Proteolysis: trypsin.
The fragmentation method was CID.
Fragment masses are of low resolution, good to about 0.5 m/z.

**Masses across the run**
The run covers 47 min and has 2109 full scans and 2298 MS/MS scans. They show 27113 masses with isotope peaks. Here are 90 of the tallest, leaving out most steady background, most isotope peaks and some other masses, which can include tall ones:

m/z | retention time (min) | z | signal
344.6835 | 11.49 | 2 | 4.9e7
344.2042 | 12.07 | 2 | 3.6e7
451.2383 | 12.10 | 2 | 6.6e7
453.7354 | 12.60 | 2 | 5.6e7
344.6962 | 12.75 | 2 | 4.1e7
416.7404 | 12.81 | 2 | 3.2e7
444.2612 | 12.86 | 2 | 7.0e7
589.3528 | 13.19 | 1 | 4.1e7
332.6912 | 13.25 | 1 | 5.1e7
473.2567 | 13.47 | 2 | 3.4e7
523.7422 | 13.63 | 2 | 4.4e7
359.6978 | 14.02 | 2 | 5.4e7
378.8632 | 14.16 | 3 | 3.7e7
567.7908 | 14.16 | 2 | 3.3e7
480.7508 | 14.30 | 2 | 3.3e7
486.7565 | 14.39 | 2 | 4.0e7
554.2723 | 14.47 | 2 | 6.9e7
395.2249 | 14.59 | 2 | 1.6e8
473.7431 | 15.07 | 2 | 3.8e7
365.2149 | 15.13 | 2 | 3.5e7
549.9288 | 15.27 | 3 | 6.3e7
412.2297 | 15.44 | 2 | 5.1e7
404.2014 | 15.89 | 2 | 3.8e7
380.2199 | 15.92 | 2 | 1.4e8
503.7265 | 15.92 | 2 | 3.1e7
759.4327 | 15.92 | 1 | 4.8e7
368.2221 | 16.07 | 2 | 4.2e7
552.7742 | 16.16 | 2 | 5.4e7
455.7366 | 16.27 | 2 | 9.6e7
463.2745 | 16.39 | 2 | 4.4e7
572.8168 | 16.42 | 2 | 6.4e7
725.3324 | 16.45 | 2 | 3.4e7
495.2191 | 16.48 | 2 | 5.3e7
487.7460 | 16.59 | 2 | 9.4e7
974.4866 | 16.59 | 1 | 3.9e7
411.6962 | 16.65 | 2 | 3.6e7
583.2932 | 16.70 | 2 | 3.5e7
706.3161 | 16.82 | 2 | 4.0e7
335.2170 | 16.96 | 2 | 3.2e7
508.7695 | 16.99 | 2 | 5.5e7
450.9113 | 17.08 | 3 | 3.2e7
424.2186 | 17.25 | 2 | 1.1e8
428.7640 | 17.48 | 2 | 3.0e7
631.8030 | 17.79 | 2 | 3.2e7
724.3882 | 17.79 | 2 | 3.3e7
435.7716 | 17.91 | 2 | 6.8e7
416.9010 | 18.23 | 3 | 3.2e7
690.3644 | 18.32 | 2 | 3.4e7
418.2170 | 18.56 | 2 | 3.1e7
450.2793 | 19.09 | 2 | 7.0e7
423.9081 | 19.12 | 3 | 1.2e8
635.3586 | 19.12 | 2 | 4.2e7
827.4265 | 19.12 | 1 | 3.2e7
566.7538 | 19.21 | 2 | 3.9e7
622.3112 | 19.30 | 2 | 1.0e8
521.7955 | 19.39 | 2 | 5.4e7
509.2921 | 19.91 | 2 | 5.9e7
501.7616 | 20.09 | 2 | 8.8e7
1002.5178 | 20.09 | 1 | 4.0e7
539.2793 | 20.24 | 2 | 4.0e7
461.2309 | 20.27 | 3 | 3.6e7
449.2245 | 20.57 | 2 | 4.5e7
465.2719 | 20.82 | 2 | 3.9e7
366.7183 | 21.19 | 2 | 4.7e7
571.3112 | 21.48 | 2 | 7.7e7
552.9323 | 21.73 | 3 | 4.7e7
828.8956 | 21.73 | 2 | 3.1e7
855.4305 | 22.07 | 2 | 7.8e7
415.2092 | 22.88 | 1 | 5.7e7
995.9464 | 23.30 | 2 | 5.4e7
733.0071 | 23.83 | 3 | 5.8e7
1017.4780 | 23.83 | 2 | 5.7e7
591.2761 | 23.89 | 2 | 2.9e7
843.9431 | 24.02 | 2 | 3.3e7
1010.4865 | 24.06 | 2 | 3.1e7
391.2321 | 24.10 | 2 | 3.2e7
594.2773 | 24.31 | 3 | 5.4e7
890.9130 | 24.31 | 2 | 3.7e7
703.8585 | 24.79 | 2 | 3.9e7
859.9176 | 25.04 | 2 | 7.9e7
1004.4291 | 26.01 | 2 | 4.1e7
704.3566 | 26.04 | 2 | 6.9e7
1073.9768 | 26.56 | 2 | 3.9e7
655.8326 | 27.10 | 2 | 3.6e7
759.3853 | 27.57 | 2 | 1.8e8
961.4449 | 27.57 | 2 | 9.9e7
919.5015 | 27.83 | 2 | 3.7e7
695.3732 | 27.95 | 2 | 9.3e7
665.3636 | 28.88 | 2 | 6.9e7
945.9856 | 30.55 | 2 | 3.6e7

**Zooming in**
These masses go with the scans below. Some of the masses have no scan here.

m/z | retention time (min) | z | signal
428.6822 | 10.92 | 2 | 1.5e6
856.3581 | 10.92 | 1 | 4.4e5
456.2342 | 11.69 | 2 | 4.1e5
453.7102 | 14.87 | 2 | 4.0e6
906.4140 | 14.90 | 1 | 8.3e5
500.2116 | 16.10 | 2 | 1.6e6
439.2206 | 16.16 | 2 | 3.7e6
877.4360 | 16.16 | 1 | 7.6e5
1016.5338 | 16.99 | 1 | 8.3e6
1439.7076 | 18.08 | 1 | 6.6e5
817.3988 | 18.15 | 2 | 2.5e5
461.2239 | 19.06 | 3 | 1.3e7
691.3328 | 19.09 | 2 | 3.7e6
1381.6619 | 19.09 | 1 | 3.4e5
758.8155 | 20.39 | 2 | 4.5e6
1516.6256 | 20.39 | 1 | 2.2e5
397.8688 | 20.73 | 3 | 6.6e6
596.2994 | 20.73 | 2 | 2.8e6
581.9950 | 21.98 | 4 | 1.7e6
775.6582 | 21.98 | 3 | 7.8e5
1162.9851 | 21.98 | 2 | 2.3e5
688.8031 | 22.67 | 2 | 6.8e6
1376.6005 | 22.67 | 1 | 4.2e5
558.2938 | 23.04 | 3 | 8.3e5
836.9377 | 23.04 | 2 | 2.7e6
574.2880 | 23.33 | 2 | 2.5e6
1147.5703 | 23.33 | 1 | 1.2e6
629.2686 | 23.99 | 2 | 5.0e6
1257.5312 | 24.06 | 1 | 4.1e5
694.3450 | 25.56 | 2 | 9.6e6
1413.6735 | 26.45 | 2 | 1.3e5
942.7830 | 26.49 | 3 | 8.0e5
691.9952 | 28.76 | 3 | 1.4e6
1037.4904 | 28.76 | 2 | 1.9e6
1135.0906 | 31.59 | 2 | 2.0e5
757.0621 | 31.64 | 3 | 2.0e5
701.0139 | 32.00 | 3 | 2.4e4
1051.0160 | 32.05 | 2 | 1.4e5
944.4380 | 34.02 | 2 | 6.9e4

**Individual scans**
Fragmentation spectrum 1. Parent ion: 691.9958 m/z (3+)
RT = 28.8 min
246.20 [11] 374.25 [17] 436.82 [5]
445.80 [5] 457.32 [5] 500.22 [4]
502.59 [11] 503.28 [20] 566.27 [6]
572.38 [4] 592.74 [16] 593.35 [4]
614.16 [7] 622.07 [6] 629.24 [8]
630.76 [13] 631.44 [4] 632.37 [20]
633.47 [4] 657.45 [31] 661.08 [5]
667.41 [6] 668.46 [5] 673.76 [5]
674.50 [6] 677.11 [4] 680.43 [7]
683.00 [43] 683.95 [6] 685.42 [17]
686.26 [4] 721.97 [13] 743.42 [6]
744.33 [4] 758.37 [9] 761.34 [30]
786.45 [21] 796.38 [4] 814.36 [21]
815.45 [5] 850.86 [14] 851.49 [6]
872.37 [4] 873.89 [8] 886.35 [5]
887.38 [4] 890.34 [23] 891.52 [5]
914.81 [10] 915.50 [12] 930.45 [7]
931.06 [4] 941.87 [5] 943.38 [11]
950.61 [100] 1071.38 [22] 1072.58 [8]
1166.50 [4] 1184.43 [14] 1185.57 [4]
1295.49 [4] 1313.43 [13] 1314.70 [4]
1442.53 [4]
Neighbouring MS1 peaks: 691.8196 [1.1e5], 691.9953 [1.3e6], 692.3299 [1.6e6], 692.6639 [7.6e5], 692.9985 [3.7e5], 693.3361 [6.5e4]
Peptide matches:
#1 LTIEDLEEQLEEEEQAR (0.99)
Annotation: 246.20 (y2), 374.25 (y3), 503.28 (y4), 632.37 (y5), 761.34 (y6), 890.34 (y7), 445.80 (y7 2+), 502.59 (y8 2+), 566.27 (y9 2+), 630.76 (y10 2+), 873.89 (y14 2+), 930.45 (y15 2+), 457.32 (b4), 572.38 (b5), 685.42 (b6), 814.36 (b7), 943.38 (b8), 1071.38 (b9), 1184.43 (b10), 592.74 (b10 2+), 1313.43 (b11), 657.45 (b11 2+), 1442.53 (b12), 721.97 (b12 2+), 850.86 (b14 2+), 914.81 (b15 2+), 950.61 (b16 2+), 872.37 (y7-H2O), 667.41 (b6-H2O), 796.38 (b7-H2O), 1166.50 (b10-H2O), 786.45 (b13 2+ or a7), 633.47 (y5 isotope), 686.26 (b6 isotope), 815.45 (b7 isotope), 891.52 (y7 isotope), 1072.58 (b9 isotope), 1185.57 (b10 isotope)

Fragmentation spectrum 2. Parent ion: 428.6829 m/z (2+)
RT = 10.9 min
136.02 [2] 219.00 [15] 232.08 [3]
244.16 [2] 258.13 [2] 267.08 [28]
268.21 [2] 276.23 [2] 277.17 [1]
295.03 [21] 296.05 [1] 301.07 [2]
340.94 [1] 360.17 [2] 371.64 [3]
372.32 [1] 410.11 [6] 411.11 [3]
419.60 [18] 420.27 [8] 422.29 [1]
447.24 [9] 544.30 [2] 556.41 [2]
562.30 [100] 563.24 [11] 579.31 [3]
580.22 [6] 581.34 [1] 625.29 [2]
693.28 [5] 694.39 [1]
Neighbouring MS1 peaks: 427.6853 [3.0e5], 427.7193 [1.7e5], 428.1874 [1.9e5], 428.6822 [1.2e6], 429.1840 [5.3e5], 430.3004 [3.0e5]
Peptide matches:
#1 YMDSQGR (0.99)
Annotation: 232.08 (y2), 360.17 (y3), 447.24 (y4), 562.30 (y5), 693.28 (y6), 295.03 (b2), 410.11 (b3), 544.30 (y5-H2O), 267.08 (a2), 419.60 (prec-H2O 2+), 563.24 (y5 isotope), 694.39 (y6 isotope)

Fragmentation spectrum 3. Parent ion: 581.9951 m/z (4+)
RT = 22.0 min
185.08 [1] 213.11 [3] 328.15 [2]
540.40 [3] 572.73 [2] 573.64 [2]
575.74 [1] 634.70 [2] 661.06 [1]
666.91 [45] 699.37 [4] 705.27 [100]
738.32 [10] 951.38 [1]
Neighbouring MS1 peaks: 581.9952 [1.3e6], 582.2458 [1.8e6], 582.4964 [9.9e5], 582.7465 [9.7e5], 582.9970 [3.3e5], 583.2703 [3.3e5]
Peptide matches:
#1 IVDPGHYFAMDDHYMENDR (0.90)
Annotation: 540.40 (y8 2+), 666.91 (y16 3+), 705.27 (y17 3+), 738.32 (y18 3+), 213.11 (b2), 328.15 (b3)

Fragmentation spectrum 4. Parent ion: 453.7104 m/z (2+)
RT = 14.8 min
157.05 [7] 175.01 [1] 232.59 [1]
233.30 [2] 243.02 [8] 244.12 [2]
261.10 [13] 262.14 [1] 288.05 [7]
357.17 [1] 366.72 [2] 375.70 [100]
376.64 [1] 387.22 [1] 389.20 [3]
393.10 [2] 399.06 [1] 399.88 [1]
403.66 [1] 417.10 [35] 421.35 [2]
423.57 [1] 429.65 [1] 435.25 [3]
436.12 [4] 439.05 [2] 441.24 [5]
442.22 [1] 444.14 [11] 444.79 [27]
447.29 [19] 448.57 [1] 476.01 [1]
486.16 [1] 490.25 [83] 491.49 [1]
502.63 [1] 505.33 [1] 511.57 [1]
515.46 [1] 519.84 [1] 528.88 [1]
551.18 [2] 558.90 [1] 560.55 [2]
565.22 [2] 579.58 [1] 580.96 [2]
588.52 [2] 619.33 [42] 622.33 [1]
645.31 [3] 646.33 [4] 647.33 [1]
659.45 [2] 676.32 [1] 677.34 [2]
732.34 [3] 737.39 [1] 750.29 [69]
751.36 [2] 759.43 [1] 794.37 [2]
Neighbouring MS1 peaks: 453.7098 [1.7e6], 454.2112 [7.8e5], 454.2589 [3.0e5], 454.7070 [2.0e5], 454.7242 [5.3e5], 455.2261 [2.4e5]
Peptide matches:
#1 GVMEPMSR (0.99)
Annotation: 490.25 (y4), 619.33 (y5), 750.29 (y6), 375.70 (y6 2+), 288.05 (b3), 417.10 (b4), 645.31 (b6), 389.20 (a4), 444.79 (prec-H2O 2+), 751.36 (y6 isotope)

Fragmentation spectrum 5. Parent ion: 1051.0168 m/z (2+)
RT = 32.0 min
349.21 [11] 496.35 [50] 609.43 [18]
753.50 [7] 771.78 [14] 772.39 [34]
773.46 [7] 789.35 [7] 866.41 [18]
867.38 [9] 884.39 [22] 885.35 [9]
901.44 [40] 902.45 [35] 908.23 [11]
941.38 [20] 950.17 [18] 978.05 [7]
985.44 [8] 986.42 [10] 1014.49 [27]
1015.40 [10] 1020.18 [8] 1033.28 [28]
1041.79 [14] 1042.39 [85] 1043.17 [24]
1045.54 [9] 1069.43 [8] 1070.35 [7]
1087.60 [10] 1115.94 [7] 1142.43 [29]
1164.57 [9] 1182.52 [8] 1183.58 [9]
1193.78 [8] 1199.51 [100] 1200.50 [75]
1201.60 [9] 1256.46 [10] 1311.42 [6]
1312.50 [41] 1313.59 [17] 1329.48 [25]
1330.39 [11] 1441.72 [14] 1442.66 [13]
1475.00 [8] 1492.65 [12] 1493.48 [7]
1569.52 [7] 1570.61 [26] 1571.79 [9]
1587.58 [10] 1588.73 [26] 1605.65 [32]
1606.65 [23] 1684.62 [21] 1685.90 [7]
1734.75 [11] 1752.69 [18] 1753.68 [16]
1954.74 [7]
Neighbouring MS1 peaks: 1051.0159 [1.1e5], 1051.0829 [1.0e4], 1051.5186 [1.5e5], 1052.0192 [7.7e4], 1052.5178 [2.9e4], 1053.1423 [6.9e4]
Peptide matches:
#1 TTTLNEELGQIEYIFSDK (0.99)
Annotation: 349.21 (y3), 496.35 (y4), 609.43 (y5), 772.39 (y6), 901.44 (y7), 1014.49 (y8), 1142.43 (y9), 1199.51 (y10), 1312.50 (y11), 1441.72 (y12), 1570.61 (y13), 1684.62 (y14), 950.17 (y16 2+), 789.35 (b7), 1087.60 (b10), 1329.48 (b12), 1492.65 (b13), 1605.65 (b14), 1752.69 (b15), 1954.74 (b17), 941.38 (b9-H2O), 1069.43 (b10-H2O), 1183.58 (b11-NH3), 1311.42 (b12-H2O), 1587.58 (b14-H2O), 1588.73 (b14-NH3), 1734.75 (b15-H2O), 884.39 (b8-H2O or y7-NH3), 1042.39 (prec-H2O 2+), 773.46 (y6 isotope), 1015.40 (y8 isotope), 1313.59 (y11 isotope), 1330.39 (b12 isotope), 1442.66 (y12 isotope), 1493.48 (b13 isotope), 1571.79 (y13 isotope), 1606.65 (b14 isotope), 1753.68 (b15 isotope)

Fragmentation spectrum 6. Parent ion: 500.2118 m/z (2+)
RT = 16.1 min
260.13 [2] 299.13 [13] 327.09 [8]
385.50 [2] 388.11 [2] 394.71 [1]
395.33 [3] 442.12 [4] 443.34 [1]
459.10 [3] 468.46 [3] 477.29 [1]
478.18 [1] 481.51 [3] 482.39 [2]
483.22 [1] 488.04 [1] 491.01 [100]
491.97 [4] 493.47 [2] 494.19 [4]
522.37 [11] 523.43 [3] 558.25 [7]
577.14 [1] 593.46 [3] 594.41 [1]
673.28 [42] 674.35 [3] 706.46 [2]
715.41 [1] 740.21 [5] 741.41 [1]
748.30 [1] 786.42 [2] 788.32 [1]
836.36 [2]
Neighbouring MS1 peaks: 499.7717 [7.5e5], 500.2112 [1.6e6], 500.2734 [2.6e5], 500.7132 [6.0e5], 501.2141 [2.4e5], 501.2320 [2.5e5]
Peptide matches:
#1 YYDYYGR (0.90)
Annotation: 395.33 (y3), 558.25 (y4), 673.28 (y5), 836.36 (y6), 327.09 (b2), 442.12 (b3), 299.13 (a2), 740.21 (a5), 491.01 (prec-H2O 2+), 674.35 (y5 isotope)

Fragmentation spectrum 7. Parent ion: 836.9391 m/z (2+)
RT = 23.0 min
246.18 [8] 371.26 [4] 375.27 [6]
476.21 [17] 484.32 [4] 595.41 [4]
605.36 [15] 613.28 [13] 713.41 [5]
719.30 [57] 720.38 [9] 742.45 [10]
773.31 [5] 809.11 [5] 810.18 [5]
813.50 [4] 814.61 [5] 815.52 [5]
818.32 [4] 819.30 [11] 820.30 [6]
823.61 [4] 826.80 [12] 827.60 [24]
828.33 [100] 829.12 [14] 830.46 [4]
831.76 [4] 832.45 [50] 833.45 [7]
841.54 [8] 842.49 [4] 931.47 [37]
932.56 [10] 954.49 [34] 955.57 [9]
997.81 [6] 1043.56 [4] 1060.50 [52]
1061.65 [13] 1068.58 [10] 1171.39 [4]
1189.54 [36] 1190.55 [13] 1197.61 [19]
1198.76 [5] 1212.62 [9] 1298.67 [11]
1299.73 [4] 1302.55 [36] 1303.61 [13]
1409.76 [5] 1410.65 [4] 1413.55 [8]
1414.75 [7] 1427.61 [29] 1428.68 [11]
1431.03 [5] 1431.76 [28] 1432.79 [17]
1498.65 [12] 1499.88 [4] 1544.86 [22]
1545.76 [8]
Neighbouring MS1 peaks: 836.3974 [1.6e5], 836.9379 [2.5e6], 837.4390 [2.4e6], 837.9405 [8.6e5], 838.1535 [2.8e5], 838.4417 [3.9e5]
Peptide matches:
#1 KIELEEVLNETEAR (0.99)
Annotation: 246.18 (y2), 375.27 (y3), 476.21 (y4), 605.36 (y5), 719.30 (y6), 832.45 (y7), 931.47 (y8), 1060.50 (y9), 1189.54 (y10), 1302.55 (y11), 1431.76 (y12), 1544.86 (y13), 371.26 (b3), 484.32 (b4), 613.28 (b5), 742.45 (b6), 841.54 (b7), 954.49 (b8), 1068.58 (b9), 1197.61 (b10), 1298.67 (b11), 1427.61 (b12), 1498.65 (b13), 1043.56 (y9-NH3), 1409.76 (b12-H2O), 813.50 (a7), 828.33 (prec-H2O 2+), 720.38 (y6 isotope), 833.45 (y7 isotope), 842.49 (b7 isotope), 932.56 (y8 isotope), 955.57 (b8 isotope), 1061.65 (y9 isotope), 1190.55 (y10 isotope), 1198.76 (b10 isotope), 1299.73 (b11 isotope), 1303.61 (y11 isotope), 1428.68 (b12 isotope), 1432.79 (y12 isotope), 1545.76 (y13 isotope)

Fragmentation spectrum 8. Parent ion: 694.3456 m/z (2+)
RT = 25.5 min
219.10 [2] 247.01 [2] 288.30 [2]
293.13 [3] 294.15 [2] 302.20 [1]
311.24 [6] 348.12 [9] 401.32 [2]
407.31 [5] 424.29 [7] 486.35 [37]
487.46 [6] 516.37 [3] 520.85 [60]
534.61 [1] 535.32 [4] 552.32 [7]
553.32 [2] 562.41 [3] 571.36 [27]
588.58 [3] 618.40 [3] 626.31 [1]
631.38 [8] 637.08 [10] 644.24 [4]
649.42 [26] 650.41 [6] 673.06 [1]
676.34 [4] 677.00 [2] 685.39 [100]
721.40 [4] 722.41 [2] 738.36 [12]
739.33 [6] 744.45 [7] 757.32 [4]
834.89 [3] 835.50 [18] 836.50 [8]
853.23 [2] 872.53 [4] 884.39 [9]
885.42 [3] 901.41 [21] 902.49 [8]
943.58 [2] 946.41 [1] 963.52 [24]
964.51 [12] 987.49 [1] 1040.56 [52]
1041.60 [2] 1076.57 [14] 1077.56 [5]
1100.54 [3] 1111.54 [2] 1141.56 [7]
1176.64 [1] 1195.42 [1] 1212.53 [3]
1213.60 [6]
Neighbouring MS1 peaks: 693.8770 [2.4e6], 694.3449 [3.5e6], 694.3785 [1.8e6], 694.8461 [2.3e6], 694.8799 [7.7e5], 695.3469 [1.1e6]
Peptide matches:
#1 DMTPAQIDDILR (0.99)
Annotation: 288.30 (y2), 401.32 (y3), 516.37 (y4), 631.38 (y5), 744.45 (y6), 943.58 (y8), 1040.56 (y9), 520.85 (y9 2+), 1141.56 (y10), 571.36 (y10 2+), 637.08 (y11 2+), 247.01 (b2), 348.12 (b3), 644.24 (b6), 757.32 (b7), 987.49 (b9), 1100.54 (b10), 1213.60 (b11), 219.10 (a2), 685.39 (prec-H2O 2+), 1041.60 (y9 isotope)

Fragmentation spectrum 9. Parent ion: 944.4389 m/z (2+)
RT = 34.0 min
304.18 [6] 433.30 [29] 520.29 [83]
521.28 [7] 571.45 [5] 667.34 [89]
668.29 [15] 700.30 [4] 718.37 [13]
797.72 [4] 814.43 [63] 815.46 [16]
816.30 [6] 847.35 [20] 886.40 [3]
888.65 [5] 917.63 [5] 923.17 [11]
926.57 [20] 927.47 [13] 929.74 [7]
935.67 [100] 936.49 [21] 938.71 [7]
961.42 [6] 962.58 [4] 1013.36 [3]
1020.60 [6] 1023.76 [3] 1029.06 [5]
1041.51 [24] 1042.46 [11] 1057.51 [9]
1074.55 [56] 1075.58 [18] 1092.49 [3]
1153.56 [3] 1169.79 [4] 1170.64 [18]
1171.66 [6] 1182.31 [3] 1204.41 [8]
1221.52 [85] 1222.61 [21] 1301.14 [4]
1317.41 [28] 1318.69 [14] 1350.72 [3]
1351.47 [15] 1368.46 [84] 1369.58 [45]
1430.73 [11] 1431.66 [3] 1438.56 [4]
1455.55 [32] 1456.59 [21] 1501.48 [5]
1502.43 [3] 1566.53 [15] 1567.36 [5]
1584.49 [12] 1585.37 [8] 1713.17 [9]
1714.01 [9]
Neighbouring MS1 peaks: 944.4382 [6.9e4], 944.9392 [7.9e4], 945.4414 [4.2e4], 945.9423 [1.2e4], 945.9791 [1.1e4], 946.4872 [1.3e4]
Peptide matches:
#1 DAAEALFQ(deam)NLFFSEER (0.99)
Annotation: 304.18 (y2), 433.30 (y3), 520.29 (y4), 667.34 (y5), 814.43 (y6), 927.47 (y7), 1041.51 (y8), 1170.64 (y9), 1430.73 (y11), 571.45 (b6), 718.37 (b7), 847.35 (b8), 961.42 (b9), 1074.55 (b10), 1221.52 (b11), 1455.55 (b13), 1153.56 (y9-NH3), 700.30 (b7-H2O), 1057.51 (b10-NH3), 1350.72 (b12-H2O), 1438.56 (b13-NH3), 935.67 (prec-H2O 2+), 668.29 (y5 isotope), 815.46 (y6 isotope), 962.58 (b9 isotope), 1042.46 (y8 isotope), 1075.58 (b10 isotope), 1171.66 (y9 isotope), 1222.61 (b11 isotope), 1431.66 (y11 isotope), 1456.59 (b13 isotope)

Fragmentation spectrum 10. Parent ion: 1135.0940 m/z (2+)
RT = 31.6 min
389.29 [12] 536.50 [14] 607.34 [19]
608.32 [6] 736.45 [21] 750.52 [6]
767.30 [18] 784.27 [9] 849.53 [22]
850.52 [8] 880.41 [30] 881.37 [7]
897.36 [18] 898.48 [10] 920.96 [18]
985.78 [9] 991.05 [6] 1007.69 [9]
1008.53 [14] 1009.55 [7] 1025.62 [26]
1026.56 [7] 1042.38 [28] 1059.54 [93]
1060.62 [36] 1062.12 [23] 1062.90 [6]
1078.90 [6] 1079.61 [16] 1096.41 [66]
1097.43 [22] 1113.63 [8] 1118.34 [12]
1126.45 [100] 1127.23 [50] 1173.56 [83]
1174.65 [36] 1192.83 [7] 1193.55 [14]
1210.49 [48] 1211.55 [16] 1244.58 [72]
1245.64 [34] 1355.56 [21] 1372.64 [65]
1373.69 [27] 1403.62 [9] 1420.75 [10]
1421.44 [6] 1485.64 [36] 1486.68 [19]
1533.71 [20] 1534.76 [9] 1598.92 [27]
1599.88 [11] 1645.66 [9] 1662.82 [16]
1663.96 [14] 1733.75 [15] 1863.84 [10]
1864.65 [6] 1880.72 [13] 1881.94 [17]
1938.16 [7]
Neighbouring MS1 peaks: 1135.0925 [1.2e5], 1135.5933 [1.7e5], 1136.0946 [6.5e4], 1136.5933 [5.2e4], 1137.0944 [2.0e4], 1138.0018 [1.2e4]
Peptide matches:
#1 GELENQLLQANPILEAFGNAK (0.99)
Annotation: 389.29 (y4), 536.50 (y5), 607.34 (y6), 736.45 (y7), 849.53 (y8), 1059.54 (y10), 1173.56 (y11), 1244.58 (y12), 1372.64 (y13), 1485.64 (y14), 1598.92 (y15), 920.96 (y17 2+), 985.78 (y18 2+), 784.27 (b7), 897.36 (b8), 1025.62 (b9), 1096.41 (b10), 1210.49 (b11), 1420.75 (b13), 1533.71 (b14), 1662.82 (b15), 1733.75 (b16), 1880.72 (b17), 1938.16 (b18), 1355.56 (y13-NH3), 767.30 (b7-NH3), 880.41 (b8-NH3), 1008.53 (b9-NH3), 1079.61 (b10-NH3), 1193.55 (b11-NH3), 1403.62 (b13-NH3), 1645.66 (b15-NH3), 1863.84 (b17-NH3), 1042.38 (y19 2+ or y10-NH3), 1126.45 (prec-H2O 2+), 608.32 (y6 isotope), 850.52 (y8 isotope), 881.37 (b8-NH3 isotope), 898.48 (b8 isotope), 1009.55 (b9-NH3 isotope), 1026.56 (b9 isotope), 1060.62 (y10 isotope), 1097.43 (b10 isotope), 1174.65 (y11 isotope), 1211.55 (b11 isotope), 1245.64 (y12 isotope), 1373.69 (y13 isotope), 1486.68 (y14 isotope), 1534.76 (b14 isotope), 1599.88 (y15 isotope), 1663.96 (b15 isotope), 1864.65 (b17-NH3 isotope)

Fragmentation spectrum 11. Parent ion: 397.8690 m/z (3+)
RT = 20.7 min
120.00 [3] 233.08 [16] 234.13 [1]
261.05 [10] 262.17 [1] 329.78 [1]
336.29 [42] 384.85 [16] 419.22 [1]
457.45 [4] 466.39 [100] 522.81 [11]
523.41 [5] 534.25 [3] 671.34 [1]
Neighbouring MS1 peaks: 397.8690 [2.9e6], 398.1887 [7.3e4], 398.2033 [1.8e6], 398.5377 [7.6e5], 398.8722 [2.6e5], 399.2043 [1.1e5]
Peptide matches:
#1 FLYPHDMLR (0.99)
Annotation: 419.22 (y3), 534.25 (y4), 671.34 (y5), 336.29 (y5 2+), 384.85 (y6 2+), 466.39 (y7 2+), 522.81 (y8 2+), 457.45 (y7-H2O 2+), 233.08 (a2), 261.05 (b2 or b4 2+)

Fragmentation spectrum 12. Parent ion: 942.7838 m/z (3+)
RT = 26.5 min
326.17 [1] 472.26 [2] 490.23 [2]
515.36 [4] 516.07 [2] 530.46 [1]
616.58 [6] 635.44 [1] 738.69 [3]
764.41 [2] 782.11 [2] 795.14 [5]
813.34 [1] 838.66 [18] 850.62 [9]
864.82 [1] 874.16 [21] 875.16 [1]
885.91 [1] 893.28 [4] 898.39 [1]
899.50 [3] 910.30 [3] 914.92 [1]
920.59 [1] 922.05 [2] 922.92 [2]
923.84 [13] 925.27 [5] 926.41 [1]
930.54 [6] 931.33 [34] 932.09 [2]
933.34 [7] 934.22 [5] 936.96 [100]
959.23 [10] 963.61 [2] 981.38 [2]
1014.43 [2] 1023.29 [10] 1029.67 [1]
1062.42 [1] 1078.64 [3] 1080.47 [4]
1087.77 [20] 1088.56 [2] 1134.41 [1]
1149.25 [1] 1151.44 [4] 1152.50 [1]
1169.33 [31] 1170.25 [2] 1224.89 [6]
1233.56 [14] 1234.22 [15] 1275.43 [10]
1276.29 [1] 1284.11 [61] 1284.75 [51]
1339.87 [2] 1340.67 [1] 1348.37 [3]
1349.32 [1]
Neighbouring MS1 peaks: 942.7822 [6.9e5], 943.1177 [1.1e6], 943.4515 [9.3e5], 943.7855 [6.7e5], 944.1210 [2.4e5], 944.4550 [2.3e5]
Peptide matches:
#1 MQTEYEQAVASLEDSDASVLELNRK (0.99)
Annotation: 515.36 (y9 2+), 616.58 (y11 2+), 738.69 (y13 2+), 795.14 (y14 2+), 838.66 (y15 2+), 874.16 (y16 2+), 923.84 (y17 2+), 959.23 (y18 2+), 1023.29 (y19 2+), 1087.77 (y20 2+), 1169.33 (y21 2+), 1233.56 (y22 2+), 1284.11 (y23 2+), 1348.37 (y24 2+), 490.23 (b4), 910.30 (b7), 981.38 (b8), 1080.47 (b9), 1151.44 (b10), 1078.64 (y20-H2O 2+), 850.62 (y23-H2O 3+), 1275.43 (y23-H2O 2+ or y23-NH3 2+), 936.96 (prec-H2O 3+), 1152.50 (b10 isotope)

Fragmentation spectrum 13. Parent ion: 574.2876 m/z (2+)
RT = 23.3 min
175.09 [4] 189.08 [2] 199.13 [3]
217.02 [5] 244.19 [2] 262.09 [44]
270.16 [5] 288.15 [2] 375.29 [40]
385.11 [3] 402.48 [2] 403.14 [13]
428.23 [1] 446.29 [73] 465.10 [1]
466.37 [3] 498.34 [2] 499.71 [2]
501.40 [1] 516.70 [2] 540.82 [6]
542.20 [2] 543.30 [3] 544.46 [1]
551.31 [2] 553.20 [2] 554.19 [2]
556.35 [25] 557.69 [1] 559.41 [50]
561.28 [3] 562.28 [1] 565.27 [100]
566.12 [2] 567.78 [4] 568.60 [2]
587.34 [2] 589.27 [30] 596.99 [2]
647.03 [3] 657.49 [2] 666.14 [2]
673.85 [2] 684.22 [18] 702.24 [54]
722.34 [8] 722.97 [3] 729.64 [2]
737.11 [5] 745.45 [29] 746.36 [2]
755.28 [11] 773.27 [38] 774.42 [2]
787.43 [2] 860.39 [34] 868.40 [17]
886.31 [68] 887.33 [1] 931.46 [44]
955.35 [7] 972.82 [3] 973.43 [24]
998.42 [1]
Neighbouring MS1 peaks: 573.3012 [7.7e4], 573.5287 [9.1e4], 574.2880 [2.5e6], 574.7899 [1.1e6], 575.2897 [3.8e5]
Peptide matches:
#1 DTADWIALSR (0.99)
Annotation: 175.09 (y1), 262.09 (y2), 375.29 (y3), 446.29 (y4), 559.41 (y5), 745.45 (y6), 860.39 (y7), 931.46 (y8), 466.37 (y8 2+), 217.02 (b2), 288.15 (b3), 403.14 (b4), 589.27 (b5), 702.24 (b6), 773.27 (b7), 886.31 (b8), 973.43 (b9), 244.19 (y2-H2O), 199.13 (b2-H2O), 270.16 (b3-H2O), 385.11 (b4-H2O), 684.22 (b6-H2O), 755.28 (b7-H2O), 868.40 (b8-H2O), 955.35 (b9-H2O), 189.08 (a2), 561.28 (a5), 565.27 (prec-H2O 2+), 746.36 (y6 isotope), 774.42 (b7 isotope), 887.33 (b8 isotope)

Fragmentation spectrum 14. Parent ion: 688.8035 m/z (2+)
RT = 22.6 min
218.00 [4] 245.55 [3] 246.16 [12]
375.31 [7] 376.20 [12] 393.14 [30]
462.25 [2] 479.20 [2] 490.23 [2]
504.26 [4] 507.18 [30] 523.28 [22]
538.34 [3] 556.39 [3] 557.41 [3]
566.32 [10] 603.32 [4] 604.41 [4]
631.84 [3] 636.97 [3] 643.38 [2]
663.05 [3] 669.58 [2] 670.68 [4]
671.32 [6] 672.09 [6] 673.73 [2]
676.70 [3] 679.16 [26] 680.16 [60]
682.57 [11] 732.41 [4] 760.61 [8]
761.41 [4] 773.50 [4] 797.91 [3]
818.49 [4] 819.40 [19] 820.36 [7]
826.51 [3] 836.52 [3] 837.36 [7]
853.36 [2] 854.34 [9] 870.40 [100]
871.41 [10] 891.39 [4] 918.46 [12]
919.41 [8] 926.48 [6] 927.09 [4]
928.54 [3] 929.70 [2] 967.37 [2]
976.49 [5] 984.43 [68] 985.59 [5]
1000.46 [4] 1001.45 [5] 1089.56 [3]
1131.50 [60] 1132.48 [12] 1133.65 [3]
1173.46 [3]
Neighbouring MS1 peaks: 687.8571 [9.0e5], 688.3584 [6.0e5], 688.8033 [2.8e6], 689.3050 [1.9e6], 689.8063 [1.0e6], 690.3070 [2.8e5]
Peptide matches:
#1 NMFNPSYFSNR (0.99)
Annotation: 376.20 (y3), 523.28 (y4), 870.40 (y7), 984.43 (y8), 1131.50 (y9), 566.32 (y9 2+), 631.84 (y10 2+), 246.16 (b2), 393.14 (b3), 507.18 (b4), 854.34 (b7), 1001.45 (b8), 853.36 (y7-NH3), 967.37 (y8-NH3), 490.23 (b4-NH3), 837.36 (b7-NH3), 218.00 (a2), 479.20 (a4), 680.16 (prec-H2O 2+), 871.41 (y7 isotope), 985.59 (y8 isotope), 1132.48 (y9 isotope)

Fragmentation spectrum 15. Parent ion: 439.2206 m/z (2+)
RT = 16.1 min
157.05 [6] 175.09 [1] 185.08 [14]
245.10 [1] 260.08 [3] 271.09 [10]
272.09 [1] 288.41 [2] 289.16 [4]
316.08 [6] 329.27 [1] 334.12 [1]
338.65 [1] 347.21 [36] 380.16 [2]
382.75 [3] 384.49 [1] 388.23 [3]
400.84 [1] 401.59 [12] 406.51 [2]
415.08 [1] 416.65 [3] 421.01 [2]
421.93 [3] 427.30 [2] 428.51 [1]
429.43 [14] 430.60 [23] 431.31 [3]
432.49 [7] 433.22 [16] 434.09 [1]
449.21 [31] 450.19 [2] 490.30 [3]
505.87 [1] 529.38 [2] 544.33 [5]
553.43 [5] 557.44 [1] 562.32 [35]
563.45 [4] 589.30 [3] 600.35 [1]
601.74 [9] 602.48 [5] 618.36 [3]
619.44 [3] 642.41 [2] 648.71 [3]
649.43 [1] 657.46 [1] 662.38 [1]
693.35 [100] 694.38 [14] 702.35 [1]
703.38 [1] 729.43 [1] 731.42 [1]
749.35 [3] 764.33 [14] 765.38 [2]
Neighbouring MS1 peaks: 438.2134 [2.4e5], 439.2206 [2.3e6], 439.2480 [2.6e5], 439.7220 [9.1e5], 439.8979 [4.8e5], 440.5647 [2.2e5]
Peptide matches:
#1 IAMLC(cam)NR (0.99)
Annotation: 289.16 (y2), 449.21 (y3), 562.32 (y4), 693.35 (y5), 347.21 (y5 2+), 764.33 (y6), 382.75 (y6 2+), 185.08 (b2), 316.08 (b3), 589.30 (b5), 271.09 (y2-H2O), 450.19 (y3 isotope), 563.45 (y4 isotope), 694.38 (y5 isotope), 765.38 (y6 isotope)

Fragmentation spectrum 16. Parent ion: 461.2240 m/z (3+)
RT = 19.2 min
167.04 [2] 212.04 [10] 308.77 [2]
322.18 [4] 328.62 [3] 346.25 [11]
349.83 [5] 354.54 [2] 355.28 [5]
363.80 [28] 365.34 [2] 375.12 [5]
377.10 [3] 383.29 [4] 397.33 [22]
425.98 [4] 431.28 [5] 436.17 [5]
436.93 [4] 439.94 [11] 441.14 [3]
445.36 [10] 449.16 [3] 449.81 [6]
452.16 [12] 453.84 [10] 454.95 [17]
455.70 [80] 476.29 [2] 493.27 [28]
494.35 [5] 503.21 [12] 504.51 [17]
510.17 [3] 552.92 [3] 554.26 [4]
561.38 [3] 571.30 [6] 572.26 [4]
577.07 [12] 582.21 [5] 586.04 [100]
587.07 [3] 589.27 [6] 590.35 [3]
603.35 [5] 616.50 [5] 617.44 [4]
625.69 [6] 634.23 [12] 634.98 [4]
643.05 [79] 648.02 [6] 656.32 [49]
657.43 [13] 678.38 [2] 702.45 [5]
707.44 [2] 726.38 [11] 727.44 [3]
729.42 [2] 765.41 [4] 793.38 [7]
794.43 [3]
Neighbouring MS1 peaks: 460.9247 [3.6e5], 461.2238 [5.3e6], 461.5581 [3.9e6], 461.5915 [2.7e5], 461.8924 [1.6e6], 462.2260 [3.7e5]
Peptide matches:
#1 PNYTLHYFNGR (0.99)
Annotation: 346.25 (y3), 493.27 (y4), 656.32 (y5), 793.38 (y6), 397.33 (y6 2+), 453.84 (y7 2+), 504.51 (y8 2+), 586.04 (y9 2+), 643.05 (y10 2+), 212.04 (b2), 375.12 (b3), 589.27 (b5), 726.38 (b6), 363.80 (b6 2+), 445.36 (b7 2+), 571.30 (b5-H2O), 494.35 (y4 isotope), 657.43 (y5 isotope), 727.44 (b6 isotope), 794.43 (y6 isotope)

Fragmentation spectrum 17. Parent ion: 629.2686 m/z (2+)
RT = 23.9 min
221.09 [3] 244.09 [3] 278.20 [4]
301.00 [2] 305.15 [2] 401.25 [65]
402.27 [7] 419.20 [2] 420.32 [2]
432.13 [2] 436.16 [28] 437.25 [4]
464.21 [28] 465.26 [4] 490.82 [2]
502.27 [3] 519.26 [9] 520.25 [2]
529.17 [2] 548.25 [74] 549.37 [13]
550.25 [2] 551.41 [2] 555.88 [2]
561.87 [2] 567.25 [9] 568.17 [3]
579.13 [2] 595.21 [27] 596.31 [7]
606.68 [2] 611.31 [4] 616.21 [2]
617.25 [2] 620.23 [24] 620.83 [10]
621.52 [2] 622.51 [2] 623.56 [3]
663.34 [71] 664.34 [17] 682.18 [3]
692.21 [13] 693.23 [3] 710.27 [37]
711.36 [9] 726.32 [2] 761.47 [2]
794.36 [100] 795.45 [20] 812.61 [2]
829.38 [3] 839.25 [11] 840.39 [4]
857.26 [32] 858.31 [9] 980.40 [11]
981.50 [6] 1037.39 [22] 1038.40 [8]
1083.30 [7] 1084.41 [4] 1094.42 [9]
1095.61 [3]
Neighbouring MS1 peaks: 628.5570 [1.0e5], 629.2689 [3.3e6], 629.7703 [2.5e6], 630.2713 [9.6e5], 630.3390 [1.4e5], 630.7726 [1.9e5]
Peptide matches:
#1 YGGWMDFPER (0.99)
Annotation: 401.25 (y3), 548.25 (y4), 663.34 (y5), 794.36 (y6), 980.40 (y7), 1037.39 (y8), 519.26 (y8 2+), 1094.42 (y9), 221.09 (b2), 278.20 (b3), 464.21 (b4), 595.21 (b5), 710.27 (b6), 857.26 (b7), 1083.30 (b9), 692.21 (b6-H2O), 839.25 (b7-H2O), 436.16 (a4), 567.25 (a5), 682.18 (a6), 829.38 (a7), 620.23 (prec-H2O 2+), 402.27 (y3 isotope), 465.26 (b4 isotope), 549.37 (y4 isotope), 596.31 (b5 isotope), 664.34 (y5 isotope), 711.36 (b6 isotope), 795.45 (y6 isotope), 840.39 (b7-H2O isotope), 858.31 (b7 isotope), 981.50 (y7 isotope), 1038.40 (y8 isotope), 1084.41 (b9 isotope), 1095.61 (y9 isotope)

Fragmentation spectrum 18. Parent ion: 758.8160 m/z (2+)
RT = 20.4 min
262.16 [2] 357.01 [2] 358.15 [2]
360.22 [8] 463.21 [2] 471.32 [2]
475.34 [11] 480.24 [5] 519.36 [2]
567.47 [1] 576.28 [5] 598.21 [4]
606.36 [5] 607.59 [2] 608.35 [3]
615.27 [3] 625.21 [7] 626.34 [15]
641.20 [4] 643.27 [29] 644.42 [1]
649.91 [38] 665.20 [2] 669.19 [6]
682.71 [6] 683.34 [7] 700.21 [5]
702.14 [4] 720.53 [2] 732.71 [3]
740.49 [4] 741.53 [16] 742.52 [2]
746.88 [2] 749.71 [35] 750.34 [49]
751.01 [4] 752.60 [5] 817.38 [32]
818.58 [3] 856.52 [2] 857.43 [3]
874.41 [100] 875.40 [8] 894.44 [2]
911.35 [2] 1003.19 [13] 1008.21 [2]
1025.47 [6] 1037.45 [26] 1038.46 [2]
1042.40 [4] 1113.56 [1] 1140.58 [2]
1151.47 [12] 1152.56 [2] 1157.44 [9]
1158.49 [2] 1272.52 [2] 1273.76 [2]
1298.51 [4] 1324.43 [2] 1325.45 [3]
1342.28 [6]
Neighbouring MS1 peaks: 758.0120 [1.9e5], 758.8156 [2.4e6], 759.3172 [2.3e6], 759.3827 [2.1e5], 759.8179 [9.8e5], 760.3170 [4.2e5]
Peptide matches:
#1 SMFNYGPNMDGQR (0.99)
Annotation: 360.22 (y3), 475.34 (y4), 606.36 (y5), 817.38 (y7), 874.41 (y8), 1037.45 (y9), 519.36 (y9 2+), 1151.47 (y10), 576.28 (y10 2+), 1298.51 (y11), 649.91 (y11 2+), 480.24 (b4), 643.27 (b5), 700.21 (b6), 911.35 (b8), 1042.40 (b9), 1157.44 (b10), 856.52 (y8-H2O), 857.43 (y8-NH3), 463.21 (b4-NH3), 625.21 (b5-H2O), 626.34 (b5-NH3), 683.34 (b6-NH3), 894.44 (b8-NH3), 1025.47 (b9-NH3), 1325.45 (b12-NH3), 615.27 (a5), 749.71 (prec-H2O 2+), 644.42 (b5 isotope), 875.40 (y8 isotope), 1038.46 (y9 isotope), 1152.56 (y10 isotope), 1158.49 (b10 isotope)

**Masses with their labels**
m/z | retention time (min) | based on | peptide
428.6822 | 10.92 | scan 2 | YMDSQGR
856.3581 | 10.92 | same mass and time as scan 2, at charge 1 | YMDSQGR
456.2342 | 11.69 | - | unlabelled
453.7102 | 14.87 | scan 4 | GVMEPMSR
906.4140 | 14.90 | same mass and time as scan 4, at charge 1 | GVMEPMSR
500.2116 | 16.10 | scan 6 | YYDYYGR
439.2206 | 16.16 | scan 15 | IAMLC(cam)NR
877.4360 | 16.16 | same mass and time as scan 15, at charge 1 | IAMLC(cam)NR
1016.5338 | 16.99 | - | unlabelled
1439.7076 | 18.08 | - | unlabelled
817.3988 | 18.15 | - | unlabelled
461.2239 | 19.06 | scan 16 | PNYTLHYFNGR
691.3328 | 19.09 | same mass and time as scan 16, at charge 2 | PNYTLHYFNGR
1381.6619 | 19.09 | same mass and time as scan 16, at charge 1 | PNYTLHYFNGR
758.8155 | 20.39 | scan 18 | SMFNYGPNMDGQR
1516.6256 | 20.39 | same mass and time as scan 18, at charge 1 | SMFNYGPNMDGQR
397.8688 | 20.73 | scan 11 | FLYPHDMLR
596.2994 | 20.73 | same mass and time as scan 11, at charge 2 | FLYPHDMLR
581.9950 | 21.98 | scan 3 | IVDPGHYFAMDDHYMENDR
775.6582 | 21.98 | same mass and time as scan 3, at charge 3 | IVDPGHYFAMDDHYMENDR
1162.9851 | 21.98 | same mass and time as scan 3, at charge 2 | IVDPGHYFAMDDHYMENDR
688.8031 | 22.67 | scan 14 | NMFNPSYFSNR
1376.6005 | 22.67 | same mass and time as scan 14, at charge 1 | NMFNPSYFSNR
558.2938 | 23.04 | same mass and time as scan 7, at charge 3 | KIELEEVLNETEAR
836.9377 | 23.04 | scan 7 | KIELEEVLNETEAR
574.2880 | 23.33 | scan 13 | DTADWIALSR
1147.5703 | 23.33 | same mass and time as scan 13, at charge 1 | DTADWIALSR
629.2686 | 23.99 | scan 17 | YGGWMDFPER
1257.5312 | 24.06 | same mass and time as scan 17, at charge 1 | YGGWMDFPER
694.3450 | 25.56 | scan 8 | DMTPAQIDDILR
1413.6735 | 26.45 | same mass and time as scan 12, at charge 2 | MQTEYEQAVASLEDSDASVLELNRK
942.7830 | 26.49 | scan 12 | MQTEYEQAVASLEDSDASVLELNRK
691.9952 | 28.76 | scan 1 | LTIEDLEEQLEEEEQAR
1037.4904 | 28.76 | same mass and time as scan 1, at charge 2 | LTIEDLEEQLEEEEQAR
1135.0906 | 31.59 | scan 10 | GELENQLLQANPILEAFGNAK
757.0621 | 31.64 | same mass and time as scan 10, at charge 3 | GELENQLLQANPILEAFGNAK
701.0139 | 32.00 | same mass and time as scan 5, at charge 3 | TTTLNEELGQIEYIFSDK
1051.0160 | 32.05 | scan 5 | TTTLNEELGQIEYIFSDK
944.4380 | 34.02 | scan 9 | DAAEALFQ(deam)NLFFSEER